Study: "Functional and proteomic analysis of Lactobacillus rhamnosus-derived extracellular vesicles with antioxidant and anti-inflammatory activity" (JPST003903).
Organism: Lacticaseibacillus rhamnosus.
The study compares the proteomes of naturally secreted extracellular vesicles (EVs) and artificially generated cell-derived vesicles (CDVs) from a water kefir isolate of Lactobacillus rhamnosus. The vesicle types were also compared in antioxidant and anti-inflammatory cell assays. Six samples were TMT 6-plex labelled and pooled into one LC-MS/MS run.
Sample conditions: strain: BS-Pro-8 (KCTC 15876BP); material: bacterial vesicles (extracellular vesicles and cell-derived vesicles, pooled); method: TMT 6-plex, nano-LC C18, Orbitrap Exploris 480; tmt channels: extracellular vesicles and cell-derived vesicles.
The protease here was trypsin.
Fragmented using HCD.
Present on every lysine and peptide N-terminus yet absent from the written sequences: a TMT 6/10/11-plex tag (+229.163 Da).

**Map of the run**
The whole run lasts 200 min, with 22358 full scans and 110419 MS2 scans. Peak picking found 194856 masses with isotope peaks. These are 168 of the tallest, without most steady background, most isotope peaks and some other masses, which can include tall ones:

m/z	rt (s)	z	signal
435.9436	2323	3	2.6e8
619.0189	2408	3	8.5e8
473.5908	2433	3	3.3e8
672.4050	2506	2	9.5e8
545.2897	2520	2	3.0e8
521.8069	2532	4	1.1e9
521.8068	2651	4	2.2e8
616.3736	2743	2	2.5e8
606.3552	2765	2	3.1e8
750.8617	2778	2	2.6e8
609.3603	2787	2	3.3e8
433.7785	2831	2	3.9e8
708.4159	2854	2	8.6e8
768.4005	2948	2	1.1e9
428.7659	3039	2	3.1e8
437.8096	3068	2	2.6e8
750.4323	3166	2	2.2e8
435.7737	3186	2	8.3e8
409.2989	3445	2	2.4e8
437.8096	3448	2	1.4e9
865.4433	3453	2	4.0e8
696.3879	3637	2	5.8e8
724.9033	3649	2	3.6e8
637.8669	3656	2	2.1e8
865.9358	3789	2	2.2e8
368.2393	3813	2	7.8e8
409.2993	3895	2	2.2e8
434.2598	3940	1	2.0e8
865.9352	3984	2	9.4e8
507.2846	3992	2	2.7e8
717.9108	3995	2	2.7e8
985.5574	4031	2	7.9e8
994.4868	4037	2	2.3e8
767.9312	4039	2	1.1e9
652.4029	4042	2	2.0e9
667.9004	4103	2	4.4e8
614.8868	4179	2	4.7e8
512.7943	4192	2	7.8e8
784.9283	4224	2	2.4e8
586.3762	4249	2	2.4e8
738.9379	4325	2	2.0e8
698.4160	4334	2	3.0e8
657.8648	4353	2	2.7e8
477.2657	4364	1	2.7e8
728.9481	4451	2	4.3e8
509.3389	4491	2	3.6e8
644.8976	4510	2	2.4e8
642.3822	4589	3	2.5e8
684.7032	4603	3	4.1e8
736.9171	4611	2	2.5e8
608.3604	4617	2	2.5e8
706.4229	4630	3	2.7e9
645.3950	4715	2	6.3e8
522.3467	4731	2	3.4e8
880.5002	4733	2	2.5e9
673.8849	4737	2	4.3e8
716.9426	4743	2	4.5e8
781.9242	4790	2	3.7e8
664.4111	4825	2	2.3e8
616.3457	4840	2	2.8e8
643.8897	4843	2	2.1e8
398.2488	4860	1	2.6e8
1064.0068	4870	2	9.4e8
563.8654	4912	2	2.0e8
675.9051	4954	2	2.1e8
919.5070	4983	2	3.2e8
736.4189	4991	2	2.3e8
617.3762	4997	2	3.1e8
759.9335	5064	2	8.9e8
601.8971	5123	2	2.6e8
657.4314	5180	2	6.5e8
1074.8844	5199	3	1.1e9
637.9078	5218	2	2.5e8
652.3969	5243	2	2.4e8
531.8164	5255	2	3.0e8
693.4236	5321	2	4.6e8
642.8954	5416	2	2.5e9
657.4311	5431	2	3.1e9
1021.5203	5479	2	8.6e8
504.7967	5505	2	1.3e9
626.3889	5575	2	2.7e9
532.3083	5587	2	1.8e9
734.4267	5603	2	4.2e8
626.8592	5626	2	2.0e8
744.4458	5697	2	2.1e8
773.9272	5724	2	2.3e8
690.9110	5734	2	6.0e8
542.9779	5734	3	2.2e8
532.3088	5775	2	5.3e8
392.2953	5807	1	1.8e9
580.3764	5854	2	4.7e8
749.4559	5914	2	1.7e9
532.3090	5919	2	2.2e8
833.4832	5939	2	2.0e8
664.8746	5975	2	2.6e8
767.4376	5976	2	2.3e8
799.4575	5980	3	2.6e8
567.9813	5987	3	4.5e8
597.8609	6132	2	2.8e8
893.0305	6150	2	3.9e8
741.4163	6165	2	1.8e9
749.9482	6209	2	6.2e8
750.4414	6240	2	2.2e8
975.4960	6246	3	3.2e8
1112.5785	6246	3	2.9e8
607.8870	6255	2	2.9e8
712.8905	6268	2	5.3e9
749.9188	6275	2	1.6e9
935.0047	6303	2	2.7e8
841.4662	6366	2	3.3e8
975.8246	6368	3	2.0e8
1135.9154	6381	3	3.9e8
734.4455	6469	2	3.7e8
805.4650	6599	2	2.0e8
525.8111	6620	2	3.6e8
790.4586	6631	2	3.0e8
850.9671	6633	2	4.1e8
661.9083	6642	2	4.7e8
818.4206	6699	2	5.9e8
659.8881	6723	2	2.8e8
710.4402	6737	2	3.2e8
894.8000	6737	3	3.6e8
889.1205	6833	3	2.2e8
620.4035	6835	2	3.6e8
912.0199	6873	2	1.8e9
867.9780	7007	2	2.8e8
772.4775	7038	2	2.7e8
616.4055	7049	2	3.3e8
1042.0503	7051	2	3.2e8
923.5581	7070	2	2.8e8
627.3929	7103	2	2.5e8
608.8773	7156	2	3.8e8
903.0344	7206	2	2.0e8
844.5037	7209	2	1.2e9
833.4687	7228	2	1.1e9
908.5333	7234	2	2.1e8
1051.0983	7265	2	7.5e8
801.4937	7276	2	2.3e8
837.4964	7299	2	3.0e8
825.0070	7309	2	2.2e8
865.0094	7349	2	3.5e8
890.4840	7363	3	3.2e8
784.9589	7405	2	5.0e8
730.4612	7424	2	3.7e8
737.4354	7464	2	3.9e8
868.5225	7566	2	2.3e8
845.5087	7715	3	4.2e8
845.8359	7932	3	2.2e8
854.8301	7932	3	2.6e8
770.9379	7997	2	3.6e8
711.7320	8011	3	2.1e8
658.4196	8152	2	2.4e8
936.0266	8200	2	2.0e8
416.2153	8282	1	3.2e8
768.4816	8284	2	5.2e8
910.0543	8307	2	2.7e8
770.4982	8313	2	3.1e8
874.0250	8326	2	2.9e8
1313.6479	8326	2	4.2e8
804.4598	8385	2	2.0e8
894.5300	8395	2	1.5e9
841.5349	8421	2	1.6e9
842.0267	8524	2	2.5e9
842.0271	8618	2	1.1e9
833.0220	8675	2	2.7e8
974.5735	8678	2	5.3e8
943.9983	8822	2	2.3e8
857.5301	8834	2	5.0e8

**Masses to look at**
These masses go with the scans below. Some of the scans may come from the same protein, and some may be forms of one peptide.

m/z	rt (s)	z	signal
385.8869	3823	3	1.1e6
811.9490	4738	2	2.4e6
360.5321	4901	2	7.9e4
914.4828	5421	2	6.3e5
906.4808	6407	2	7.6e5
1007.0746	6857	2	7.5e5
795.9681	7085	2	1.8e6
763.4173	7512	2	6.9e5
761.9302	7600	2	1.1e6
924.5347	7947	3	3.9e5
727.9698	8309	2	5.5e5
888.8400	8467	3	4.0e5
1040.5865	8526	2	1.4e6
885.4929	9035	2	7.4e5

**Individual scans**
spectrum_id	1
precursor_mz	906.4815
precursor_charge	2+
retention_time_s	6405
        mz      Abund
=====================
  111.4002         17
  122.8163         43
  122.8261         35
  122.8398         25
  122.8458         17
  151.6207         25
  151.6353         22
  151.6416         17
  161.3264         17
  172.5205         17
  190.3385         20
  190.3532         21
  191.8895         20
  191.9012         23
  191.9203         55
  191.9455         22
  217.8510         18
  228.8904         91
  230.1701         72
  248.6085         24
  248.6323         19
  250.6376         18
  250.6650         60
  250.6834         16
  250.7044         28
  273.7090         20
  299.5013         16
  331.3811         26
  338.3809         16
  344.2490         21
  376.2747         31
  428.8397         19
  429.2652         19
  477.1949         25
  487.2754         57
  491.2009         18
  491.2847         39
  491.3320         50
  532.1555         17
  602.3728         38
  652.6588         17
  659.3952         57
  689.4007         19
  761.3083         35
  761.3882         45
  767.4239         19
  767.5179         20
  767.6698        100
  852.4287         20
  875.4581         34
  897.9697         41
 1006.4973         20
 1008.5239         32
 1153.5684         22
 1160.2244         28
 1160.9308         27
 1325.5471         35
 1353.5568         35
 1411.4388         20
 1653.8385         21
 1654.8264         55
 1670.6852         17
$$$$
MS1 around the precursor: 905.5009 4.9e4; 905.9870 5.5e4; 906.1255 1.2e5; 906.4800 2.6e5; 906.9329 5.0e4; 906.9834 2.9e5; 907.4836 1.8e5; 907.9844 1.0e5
Sequences that fit:
  AAGGGNFAMFGPEK - 99%
From: 2',3'-cyclic-nucleotide 2'-phosphodiesterase (E6L36_07875, A0A508Z7Z4)
Fragment assignments:
tag ion: 230.1701
a(2): 344.2490
y(1): 376.2747
b(3): 429.2652
y(3): 602.3728
y(4): 659.3952
b(8): 875.4581
parent-NH3²⁺: 897.9697
b(9): 1006.4973
y(7): 1008.5239
b(10): 1153.5684

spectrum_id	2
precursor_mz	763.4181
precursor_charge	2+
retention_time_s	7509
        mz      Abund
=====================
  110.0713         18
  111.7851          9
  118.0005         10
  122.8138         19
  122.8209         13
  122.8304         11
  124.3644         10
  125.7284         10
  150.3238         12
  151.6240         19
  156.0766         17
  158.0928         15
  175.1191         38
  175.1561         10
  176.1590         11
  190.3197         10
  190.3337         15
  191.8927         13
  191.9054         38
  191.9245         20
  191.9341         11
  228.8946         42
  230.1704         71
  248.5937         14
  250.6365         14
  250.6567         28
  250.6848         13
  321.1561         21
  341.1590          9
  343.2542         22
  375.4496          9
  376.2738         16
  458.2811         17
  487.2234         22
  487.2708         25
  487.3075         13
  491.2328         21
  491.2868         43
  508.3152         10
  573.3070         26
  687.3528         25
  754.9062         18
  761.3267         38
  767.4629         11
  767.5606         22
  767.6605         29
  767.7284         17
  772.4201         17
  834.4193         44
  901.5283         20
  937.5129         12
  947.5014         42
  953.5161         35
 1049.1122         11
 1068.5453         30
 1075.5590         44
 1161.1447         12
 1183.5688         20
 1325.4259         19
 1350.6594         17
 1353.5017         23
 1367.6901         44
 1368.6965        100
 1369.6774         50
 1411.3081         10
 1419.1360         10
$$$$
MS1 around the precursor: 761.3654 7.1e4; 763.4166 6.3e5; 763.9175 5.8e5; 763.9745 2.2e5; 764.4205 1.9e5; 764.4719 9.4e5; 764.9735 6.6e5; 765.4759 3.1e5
Sequences that fit:
  LDDNFIQIYR - 99%
From: DNA-binding response regulator (CYJ91_10685, A0AAP8LVK1)
Fragment assignments:
y(1)-NH3: 158.0928
y(1): 175.1191
tag ion: 230.1704
y(2)-NH3: 321.1561
b(1): 343.2542
b(2): 458.2811
b(3): 573.3070
b(4): 687.3528
parent-NH3²⁺: 754.9062
b(5): 834.4193
b(6): 947.5014
y(7): 953.5161
y(8): 1068.5453
b(7): 1075.5590
y(9): 1183.5688

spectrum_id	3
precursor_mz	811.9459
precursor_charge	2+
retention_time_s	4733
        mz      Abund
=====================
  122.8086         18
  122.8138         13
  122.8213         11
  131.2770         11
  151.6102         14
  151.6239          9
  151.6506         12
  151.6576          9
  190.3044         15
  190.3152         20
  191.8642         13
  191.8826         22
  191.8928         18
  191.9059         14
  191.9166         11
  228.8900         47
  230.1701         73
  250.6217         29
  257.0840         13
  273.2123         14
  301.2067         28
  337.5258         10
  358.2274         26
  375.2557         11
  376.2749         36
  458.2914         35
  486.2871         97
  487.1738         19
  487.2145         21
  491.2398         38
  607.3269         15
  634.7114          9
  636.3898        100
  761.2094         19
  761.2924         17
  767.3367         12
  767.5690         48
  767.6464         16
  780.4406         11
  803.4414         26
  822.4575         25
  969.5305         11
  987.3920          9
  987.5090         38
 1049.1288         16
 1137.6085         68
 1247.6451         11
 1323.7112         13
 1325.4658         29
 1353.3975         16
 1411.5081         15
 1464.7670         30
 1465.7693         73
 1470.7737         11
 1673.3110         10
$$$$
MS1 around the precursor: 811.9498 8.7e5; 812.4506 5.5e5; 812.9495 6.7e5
Sequences that fit:
  AGQPAFGEPYK - 90%
From: 2',3'-cyclic-nucleotide 2'-phosphodiesterase (E6L36_07875, A0A508Z7Z4)
Fragment assignments:
tag ion: 230.1701
a(1): 273.2123
b(1): 301.2067
b(2): 358.2274
y(1): 376.2749
a(3): 458.2914
b(3): 486.2871
y(3): 636.3898
parent-NH3²⁺: 803.4414
y(5): 822.4575
y(6): 969.5305
b(8): 987.5090
y(8): 1137.6085

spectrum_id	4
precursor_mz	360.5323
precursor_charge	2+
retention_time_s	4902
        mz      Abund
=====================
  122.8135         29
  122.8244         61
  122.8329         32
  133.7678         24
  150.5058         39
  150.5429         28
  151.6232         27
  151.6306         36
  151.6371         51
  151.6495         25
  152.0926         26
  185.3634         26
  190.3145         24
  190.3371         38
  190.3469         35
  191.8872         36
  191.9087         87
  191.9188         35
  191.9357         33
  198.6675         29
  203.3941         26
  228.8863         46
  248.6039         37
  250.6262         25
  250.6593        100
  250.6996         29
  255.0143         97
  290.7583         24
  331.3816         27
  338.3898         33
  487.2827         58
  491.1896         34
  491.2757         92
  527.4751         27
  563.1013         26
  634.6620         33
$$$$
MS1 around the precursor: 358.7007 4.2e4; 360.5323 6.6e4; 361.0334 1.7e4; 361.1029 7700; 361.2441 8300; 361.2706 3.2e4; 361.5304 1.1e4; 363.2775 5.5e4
Sequences that fit: none found

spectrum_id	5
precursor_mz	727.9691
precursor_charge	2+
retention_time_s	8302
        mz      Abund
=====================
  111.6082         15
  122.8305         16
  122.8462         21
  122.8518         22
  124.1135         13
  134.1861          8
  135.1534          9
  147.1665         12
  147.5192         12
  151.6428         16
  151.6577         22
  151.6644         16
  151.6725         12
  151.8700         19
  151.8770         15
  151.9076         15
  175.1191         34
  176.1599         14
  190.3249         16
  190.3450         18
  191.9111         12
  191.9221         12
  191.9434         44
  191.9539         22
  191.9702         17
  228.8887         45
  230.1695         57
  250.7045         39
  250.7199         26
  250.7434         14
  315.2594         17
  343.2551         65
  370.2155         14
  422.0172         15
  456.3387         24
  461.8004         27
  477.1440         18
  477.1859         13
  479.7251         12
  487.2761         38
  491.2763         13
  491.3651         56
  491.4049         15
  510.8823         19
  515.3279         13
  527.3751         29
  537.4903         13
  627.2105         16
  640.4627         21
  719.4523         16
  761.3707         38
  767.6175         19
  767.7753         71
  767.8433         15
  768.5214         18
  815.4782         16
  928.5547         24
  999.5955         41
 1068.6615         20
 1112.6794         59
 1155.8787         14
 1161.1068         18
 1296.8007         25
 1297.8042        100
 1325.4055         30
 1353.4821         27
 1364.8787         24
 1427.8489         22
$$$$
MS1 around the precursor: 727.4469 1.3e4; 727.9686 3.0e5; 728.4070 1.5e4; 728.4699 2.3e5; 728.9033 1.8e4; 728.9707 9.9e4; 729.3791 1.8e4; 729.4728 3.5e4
Sequences that fit:
  LLALQTAAGLVR - 99%
From: DNA-binding response regulator (CYJ91_10685, A0AAP8LVK1)
Fragment assignments:
y(1): 175.1191
tag ion: 230.1695
a(1): 315.2594
b(1): 343.2551
b(2): 456.3387
y(5): 515.3279
b(3): 527.3751
b(4): 640.4627
parent-NH3²⁺: 719.4523
b(5): 768.5214
y(8): 815.4782
y(9): 928.5547
y(10): 999.5955
b(9): 1068.6615
y(11): 1112.6794

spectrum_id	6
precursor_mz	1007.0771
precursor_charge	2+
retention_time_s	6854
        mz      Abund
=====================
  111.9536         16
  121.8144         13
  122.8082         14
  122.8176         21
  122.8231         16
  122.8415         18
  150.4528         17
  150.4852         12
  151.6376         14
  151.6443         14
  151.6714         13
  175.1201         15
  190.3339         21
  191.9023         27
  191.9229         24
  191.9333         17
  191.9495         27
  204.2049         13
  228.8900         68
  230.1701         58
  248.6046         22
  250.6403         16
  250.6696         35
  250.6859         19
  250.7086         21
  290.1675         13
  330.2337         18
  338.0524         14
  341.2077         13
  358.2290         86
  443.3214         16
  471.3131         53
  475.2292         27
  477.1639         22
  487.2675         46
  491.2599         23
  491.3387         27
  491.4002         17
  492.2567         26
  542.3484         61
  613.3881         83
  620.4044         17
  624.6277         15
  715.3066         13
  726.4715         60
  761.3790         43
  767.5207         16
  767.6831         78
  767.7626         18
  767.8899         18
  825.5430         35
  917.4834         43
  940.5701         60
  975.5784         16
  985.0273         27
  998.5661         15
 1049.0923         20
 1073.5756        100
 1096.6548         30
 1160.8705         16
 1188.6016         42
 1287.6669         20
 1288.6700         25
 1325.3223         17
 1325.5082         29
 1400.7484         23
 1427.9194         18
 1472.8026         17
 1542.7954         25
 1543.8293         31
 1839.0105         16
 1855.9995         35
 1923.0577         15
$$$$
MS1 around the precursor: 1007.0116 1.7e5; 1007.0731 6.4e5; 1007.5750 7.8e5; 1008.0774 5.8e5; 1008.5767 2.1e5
Sequences that fit:
  QLAAIVN(deam)GVPVTQPGYR - 99%
From: 2',3'-cyclic-nucleotide 2'-phosphodiesterase (E6L36_07875, A0A508Z7Z4)
Fragment assignments:
y(1): 175.1201
tag ion: 230.1701
a(1): 330.2337
b(1): 358.2290
a(2): 443.3214
b(2): 471.3131
y(4)-NH3: 475.2292
y(4): 492.2567
b(3): 542.3484
b(4): 613.3881
b(5): 726.4715
b(6): 825.5430
y(8): 917.4834
b(7): 940.5701
parent-NH3²⁺: 998.5661
y(10): 1073.5756
b(9): 1096.6548
y(11): 1188.6016
y(12): 1287.6669
y(12) 13C: 1288.6700
y(13): 1400.7484
b(16): 1839.0105

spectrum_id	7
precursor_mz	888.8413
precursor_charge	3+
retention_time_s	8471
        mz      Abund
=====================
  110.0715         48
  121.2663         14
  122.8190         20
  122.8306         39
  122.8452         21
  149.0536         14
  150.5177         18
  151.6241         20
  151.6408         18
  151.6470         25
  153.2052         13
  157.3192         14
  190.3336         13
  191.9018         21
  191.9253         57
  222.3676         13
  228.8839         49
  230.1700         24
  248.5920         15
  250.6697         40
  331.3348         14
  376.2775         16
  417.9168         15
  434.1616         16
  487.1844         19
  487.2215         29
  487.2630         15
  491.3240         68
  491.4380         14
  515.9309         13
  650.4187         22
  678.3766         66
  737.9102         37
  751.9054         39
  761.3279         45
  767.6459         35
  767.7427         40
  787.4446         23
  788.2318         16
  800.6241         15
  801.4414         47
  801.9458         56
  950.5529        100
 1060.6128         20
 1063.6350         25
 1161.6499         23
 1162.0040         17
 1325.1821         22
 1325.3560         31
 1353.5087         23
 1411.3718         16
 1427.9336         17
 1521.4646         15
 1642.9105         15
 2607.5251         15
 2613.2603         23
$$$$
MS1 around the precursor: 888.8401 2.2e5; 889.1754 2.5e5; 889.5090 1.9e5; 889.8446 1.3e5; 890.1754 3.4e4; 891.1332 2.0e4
Sequences that fit:
  LTILSTSDTHGFVLPTNYVK - 90%
From: 2',3'-cyclic-nucleotide 2'-phosphodiesterase (E6L36_07875, A0A508Z7Z4)
Fragment assignments:
imm. H: 110.0715
tag ion: 230.1700
y(1): 376.2775
b(11)²⁺: 678.3766
b(12)²⁺: 751.9054
b(13)²⁺: 801.4414
b(13)²⁺ 13C: 801.9458
y(6): 950.5529
b(8): 1060.6128
y(7): 1063.6350
b(9): 1161.6499

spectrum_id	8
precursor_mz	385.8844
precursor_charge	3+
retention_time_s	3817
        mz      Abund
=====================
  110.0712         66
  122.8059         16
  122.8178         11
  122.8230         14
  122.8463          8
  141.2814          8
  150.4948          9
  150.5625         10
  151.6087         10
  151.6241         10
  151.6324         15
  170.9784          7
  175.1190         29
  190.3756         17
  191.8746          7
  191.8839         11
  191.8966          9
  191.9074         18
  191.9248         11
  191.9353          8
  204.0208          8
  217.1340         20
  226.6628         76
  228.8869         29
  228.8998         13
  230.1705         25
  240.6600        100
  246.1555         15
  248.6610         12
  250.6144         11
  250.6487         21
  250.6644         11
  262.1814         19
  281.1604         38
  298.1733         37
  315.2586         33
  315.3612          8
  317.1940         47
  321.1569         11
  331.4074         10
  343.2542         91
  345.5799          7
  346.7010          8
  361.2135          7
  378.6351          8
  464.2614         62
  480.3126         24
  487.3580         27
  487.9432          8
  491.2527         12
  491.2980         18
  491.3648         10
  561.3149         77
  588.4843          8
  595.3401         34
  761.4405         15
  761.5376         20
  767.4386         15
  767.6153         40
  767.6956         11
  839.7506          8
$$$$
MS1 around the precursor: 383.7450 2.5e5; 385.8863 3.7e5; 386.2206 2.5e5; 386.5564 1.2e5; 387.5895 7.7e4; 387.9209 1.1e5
Sequences that fit:
  IHDPFAAR - 80%
From: 2',3'-cyclic-nucleotide 2'-phosphodiesterase (E6L36_07875, A0A508Z7Z4), if the peptide is right
Fragment assignments:
imm. H: 110.0712
y(1): 175.1190
tag ion: 230.1705
b(2)²⁺: 240.6600
y(2): 246.1555
y(5)²⁺: 281.1604
b(3)²⁺: 298.1733
a(1): 315.2586
y(3): 317.1940
b(1): 343.2542
b(4)²⁺: 346.7010
y(4): 464.2614
b(2): 480.3126
y(5): 561.3149
b(3): 595.3401

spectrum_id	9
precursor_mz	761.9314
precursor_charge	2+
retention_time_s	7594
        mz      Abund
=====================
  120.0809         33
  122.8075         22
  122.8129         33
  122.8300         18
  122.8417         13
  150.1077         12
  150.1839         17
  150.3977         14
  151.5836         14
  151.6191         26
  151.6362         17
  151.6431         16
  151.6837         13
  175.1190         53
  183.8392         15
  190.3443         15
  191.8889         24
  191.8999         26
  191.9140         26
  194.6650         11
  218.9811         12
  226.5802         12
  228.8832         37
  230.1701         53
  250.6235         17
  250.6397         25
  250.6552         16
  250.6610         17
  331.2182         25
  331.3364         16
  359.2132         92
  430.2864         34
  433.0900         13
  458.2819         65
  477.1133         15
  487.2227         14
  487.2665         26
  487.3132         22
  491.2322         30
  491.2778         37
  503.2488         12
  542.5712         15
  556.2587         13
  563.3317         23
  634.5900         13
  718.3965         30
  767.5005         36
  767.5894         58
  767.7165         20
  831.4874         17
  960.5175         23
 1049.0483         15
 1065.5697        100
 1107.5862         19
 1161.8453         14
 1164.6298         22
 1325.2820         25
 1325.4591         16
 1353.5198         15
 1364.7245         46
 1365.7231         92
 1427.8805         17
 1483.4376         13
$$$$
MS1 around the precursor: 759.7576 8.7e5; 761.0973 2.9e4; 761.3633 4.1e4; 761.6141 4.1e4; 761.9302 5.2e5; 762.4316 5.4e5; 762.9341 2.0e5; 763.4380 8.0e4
Sequences that fit:
  EVPYIEFIQR - 99%
From: 2',3'-cyclic-nucleotide 2'-phosphodiesterase (E6L36_07875, A0A508Z7Z4)
Fragment assignments:
imm. F: 120.0809
y(1): 175.1190
tag ion: 230.1701
a(1): 331.2182
b(1): 359.2132
a(2): 430.2864
b(2): 458.2819
int PYIE: 503.2488
y(4): 563.3317
b(4): 718.3965
b(5): 831.4874
b(6): 960.5175
y(8): 1065.5697
b(7): 1107.5862
y(9): 1164.6298

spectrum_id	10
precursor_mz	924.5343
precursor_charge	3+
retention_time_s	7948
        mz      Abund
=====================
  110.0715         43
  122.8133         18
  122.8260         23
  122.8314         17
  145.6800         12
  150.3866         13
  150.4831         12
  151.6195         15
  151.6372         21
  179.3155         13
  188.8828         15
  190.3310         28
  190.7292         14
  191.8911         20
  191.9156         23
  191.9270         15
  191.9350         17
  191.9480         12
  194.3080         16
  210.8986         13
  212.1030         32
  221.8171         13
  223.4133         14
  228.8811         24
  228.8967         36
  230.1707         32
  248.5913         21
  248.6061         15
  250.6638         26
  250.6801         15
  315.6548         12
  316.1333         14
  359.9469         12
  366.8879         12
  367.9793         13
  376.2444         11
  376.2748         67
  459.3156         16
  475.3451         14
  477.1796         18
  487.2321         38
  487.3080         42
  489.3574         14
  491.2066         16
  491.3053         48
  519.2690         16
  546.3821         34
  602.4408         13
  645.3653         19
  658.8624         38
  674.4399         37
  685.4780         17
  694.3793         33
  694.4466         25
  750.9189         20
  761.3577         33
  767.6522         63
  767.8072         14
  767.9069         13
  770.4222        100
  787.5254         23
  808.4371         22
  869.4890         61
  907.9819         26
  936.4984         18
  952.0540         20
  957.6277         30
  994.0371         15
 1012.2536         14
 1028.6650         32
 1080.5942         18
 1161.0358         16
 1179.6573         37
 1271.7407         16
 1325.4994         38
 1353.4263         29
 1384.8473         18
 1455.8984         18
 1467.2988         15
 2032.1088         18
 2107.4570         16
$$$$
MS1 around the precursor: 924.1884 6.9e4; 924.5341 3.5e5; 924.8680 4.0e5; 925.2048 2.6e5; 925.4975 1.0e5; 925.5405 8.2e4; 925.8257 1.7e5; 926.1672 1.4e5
Sequences that fit:
  SGLPADVPNVHALDQAGLIQAVK - 99%
From: Class A beta-lactamase-related serine hydrolase (E6L36_00835, A0AB74IFH2)
Fragment assignments:
imm. H: 110.0715
int PN: 212.1030
tag ion: 230.1707
y(1): 376.2748
a(3): 459.3156
y(2): 475.3451
b(3): 487.3080
int PNVHA: 519.2690
y(3): 546.3821
b(11)²⁺: 658.8624
y(4): 674.4399
b(12)²⁺: 694.3793
b(13)²⁺: 750.9189
b(6): 770.4222
y(5): 787.5254
b(14)²⁺: 808.4371
b(7): 869.4890
b(16)²⁺: 907.9819
b(17)²⁺: 936.4984
y(16)²⁺: 952.0540
y(7): 957.6277
y(8): 1028.6650
b(9): 1080.5942
b(10): 1179.6573
y(10): 1271.7407
y(11): 1384.8473

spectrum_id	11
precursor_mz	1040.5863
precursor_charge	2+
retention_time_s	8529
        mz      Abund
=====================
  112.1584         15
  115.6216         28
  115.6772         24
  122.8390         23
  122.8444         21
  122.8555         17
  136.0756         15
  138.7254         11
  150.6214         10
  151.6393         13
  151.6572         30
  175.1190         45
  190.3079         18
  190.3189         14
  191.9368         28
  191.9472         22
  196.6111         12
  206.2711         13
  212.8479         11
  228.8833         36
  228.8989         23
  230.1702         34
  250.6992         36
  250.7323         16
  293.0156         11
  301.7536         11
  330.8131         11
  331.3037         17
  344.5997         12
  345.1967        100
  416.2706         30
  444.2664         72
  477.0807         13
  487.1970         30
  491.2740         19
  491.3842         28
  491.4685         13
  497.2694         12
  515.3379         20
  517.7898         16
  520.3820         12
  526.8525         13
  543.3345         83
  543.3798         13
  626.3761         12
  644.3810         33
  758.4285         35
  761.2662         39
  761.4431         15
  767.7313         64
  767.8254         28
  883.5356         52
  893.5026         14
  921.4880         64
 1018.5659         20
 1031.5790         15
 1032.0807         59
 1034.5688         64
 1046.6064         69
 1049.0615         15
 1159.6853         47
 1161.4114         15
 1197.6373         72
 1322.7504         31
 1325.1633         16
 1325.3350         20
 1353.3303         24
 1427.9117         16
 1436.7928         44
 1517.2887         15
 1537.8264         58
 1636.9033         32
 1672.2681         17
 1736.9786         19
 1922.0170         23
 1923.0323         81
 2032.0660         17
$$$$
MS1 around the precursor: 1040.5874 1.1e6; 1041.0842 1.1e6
Sequences that fit:
  DVVTNYIYPNTLAVLR - 99%
From: 2',3'-cyclic-nucleotide 2'-phosphodiesterase (E6L36_07875, A0A508Z7Z4)
Fragment assignments:
imm. Y: 136.0756
y(1): 175.1190
tag ion: 230.1702
b(1): 345.1967
a(2): 416.2706
b(2): 444.2664
int PNTLA: 497.2694
a(3): 515.3379
b(3): 543.3345
b(4)-H2O: 626.3761
b(4): 644.3810
b(5): 758.4285
y(8): 883.5356
b(6): 921.4880
parent-H2O²⁺: 1031.5790
parent-NH3²⁺: 1032.0807
b(7): 1034.5688
y(9): 1046.6064
y(10): 1159.6853
b(8): 1197.6373
y(11): 1322.7504
y(12): 1436.7928
y(13): 1537.8264
y(14): 1636.9033

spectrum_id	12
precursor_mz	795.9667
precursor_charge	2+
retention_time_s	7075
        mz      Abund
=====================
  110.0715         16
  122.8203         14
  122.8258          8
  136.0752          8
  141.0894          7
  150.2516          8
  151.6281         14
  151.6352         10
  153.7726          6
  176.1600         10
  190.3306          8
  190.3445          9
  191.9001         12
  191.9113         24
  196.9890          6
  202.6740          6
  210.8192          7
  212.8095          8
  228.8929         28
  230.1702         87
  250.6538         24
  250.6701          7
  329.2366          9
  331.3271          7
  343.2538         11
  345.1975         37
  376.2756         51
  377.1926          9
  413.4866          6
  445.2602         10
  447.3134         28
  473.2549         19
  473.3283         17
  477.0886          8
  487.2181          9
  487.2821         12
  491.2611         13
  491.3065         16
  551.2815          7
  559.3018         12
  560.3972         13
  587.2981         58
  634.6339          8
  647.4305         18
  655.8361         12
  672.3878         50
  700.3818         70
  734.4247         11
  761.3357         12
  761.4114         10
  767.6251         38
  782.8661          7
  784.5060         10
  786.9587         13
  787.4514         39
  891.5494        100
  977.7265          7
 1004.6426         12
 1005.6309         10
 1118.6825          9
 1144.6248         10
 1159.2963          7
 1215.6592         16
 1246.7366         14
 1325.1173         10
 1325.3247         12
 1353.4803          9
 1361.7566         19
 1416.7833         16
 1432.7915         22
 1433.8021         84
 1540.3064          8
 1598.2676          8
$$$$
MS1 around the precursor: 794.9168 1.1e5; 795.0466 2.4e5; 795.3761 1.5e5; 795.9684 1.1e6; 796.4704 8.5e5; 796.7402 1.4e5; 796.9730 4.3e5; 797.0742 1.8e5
Sequences that fit:
  DQNLPFSLAK - 99%
From: 2',3'-cyclic-nucleotide 2'-phosphodiesterase (E6L36_07875, A0A508Z7Z4)
Fragment assignments:
tag ion: 230.1702
b(1): 345.1975
y(1): 376.2756
a(2): 445.2602
y(2): 447.3134
b(2): 473.2549
a(3): 559.3018
y(3): 560.3972
b(3): 587.2981
y(4): 647.4305
a(4): 672.3878
b(4): 700.3818
parent-H2O²⁺: 786.9587
parent-NH3²⁺: 787.4514
y(6): 891.5494
y(7): 1004.6426
y(8): 1118.6825
b(8): 1144.6248
b(9): 1215.6592
y(9): 1246.7366

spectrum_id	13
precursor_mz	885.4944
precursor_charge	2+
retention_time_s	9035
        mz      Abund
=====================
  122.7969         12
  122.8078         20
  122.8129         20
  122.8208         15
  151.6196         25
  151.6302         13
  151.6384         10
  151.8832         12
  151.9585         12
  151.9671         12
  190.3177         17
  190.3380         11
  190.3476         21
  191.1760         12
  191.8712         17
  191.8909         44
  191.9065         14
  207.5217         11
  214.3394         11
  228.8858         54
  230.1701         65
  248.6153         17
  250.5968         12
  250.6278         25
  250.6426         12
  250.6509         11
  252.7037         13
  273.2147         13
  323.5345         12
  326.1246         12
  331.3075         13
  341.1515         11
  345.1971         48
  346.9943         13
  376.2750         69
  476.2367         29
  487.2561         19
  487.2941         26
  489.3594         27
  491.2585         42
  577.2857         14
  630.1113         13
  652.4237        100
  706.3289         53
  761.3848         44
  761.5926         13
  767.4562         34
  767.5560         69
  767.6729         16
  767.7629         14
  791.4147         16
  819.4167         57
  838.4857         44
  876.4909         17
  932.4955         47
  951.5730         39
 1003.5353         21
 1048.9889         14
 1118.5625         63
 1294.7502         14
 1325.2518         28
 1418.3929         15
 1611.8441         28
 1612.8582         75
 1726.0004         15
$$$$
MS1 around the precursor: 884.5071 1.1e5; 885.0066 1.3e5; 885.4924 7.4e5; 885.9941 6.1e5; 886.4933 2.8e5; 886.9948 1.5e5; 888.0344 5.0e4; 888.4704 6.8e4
Sequences that fit:
  DMTELIADYLK - 99%
From: 2',3'-cyclic-nucleotide 2'-phosphodiesterase (E6L36_07875, A0A508Z7Z4)
Fragment assignments:
tag ion: 230.1701
b(1): 345.1971
y(1): 376.2750
b(2): 476.2367
y(2): 489.3594
b(3): 577.2857
y(3): 652.4237
b(4): 706.3289
y(4): 767.4562
a(5): 791.4147
b(5): 819.4167
y(5): 838.4857
parent-H2O²⁺: 876.4909
b(6): 932.4955
y(6): 951.5730
b(7): 1003.5353
b(8): 1118.5625
y(9): 1294.7502

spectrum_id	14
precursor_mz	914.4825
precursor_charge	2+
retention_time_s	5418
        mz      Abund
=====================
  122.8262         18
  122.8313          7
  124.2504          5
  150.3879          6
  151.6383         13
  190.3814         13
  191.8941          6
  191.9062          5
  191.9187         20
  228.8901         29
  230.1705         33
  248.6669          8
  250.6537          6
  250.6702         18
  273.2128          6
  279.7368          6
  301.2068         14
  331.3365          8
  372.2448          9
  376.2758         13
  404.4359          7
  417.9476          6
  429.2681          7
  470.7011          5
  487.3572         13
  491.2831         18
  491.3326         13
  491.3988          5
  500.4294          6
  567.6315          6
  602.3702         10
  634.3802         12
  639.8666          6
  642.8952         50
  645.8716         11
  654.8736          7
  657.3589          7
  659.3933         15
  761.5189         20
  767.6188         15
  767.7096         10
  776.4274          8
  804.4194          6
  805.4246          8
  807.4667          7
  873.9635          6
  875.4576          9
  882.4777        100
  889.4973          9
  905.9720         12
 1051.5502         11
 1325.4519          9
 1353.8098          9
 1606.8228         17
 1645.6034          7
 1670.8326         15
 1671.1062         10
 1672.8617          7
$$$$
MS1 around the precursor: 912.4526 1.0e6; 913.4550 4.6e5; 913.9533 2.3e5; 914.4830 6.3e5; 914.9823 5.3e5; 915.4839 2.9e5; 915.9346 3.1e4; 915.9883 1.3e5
Relative to scan 1, the neutral mass is about 16.00 Da heavier. Shared peaks include scan 1's b(3), b(8), y(1), y(3) and y(4).
Sequences that fit:
  AAGGGNFAM(ox)FGPEK - 90%
From: 2',3'-cyclic-nucleotide 2'-phosphodiesterase (E6L36_07875, A0A508Z7Z4)
Fragment assignments:
tag ion: 230.1705
a(1): 273.2128
b(1): 301.2068
b(2): 372.2448
y(1): 376.2758
b(3): 429.2681
y(3): 602.3702
y(4): 659.3933
a(7): 776.4274
b(7): 804.4194
b(8): 875.4576
parent-CH4SO²⁺: 882.4777
y(6)-CH4SO: 889.4973
parent-NH3²⁺: 905.9720

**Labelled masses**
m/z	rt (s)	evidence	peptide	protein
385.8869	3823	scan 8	IHDPFAAR (uncertain)	2',3'-cyclic-nucleotide 2'-phosphodiesterase (A0A508Z7Z4), if the peptide is right
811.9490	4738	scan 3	AGQPAFGEPYK	2',3'-cyclic-nucleotide 2'-phosphodiesterase (A0A508Z7Z4)
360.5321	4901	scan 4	unlabelled	-
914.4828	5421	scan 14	AAGGGNFAM(ox)FGPEK	2',3'-cyclic-nucleotide 2'-phosphodiesterase (A0A508Z7Z4)
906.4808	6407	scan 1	AAGGGNFAMFGPEK	2',3'-cyclic-nucleotide 2'-phosphodiesterase (A0A508Z7Z4)
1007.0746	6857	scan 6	QLAAIVN(deam)GVPVTQPGYR	2',3'-cyclic-nucleotide 2'-phosphodiesterase (A0A508Z7Z4)
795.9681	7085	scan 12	DQNLPFSLAK	2',3'-cyclic-nucleotide 2'-phosphodiesterase (A0A508Z7Z4)
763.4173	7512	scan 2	LDDNFIQIYR	DNA-binding response regulator (A0AAP8LVK1)
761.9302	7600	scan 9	EVPYIEFIQR	2',3'-cyclic-nucleotide 2'-phosphodiesterase (A0A508Z7Z4)
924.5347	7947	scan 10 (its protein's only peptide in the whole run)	SGLPADVPNVHALDQAGLIQAVK	Class A beta-lactamase-related serine hydrolase (A0AB74IFH2) (rests on one peptide)
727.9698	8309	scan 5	LLALQTAAGLVR	DNA-binding response regulator (A0AAP8LVK1)
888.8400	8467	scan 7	LTILSTSDTHGFVLPTNYVK	2',3'-cyclic-nucleotide 2'-phosphodiesterase (A0A508Z7Z4)
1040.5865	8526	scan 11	DVVTNYIYPNTLAVLR	2',3'-cyclic-nucleotide 2'-phosphodiesterase (A0A508Z7Z4)
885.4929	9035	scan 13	DMTELIADYLK	2',3'-cyclic-nucleotide 2'-phosphodiesterase (A0A508Z7Z4)

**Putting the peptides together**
- Scans 1, 3, 6, 7, 9, 11, 12, 13 and 14: 8 peptides of 2',3'-cyclic-nucleotide 2'-phosphodiesterase (E6L36_07875, A0A508Z7Z4). These scans cover residues 3-22, 24-33, 122-132, 233-249, 326-335, 366-381, 467-480 and 488-498 of its 517 residues. Scan 8 may belong here too.
- Scans 2 and 5: 2 peptides of DNA-binding response regulator (CYJ91_10685, A0AAP8LVK1). These scans cover residues 125-136 and 174-183 of its 234 residues.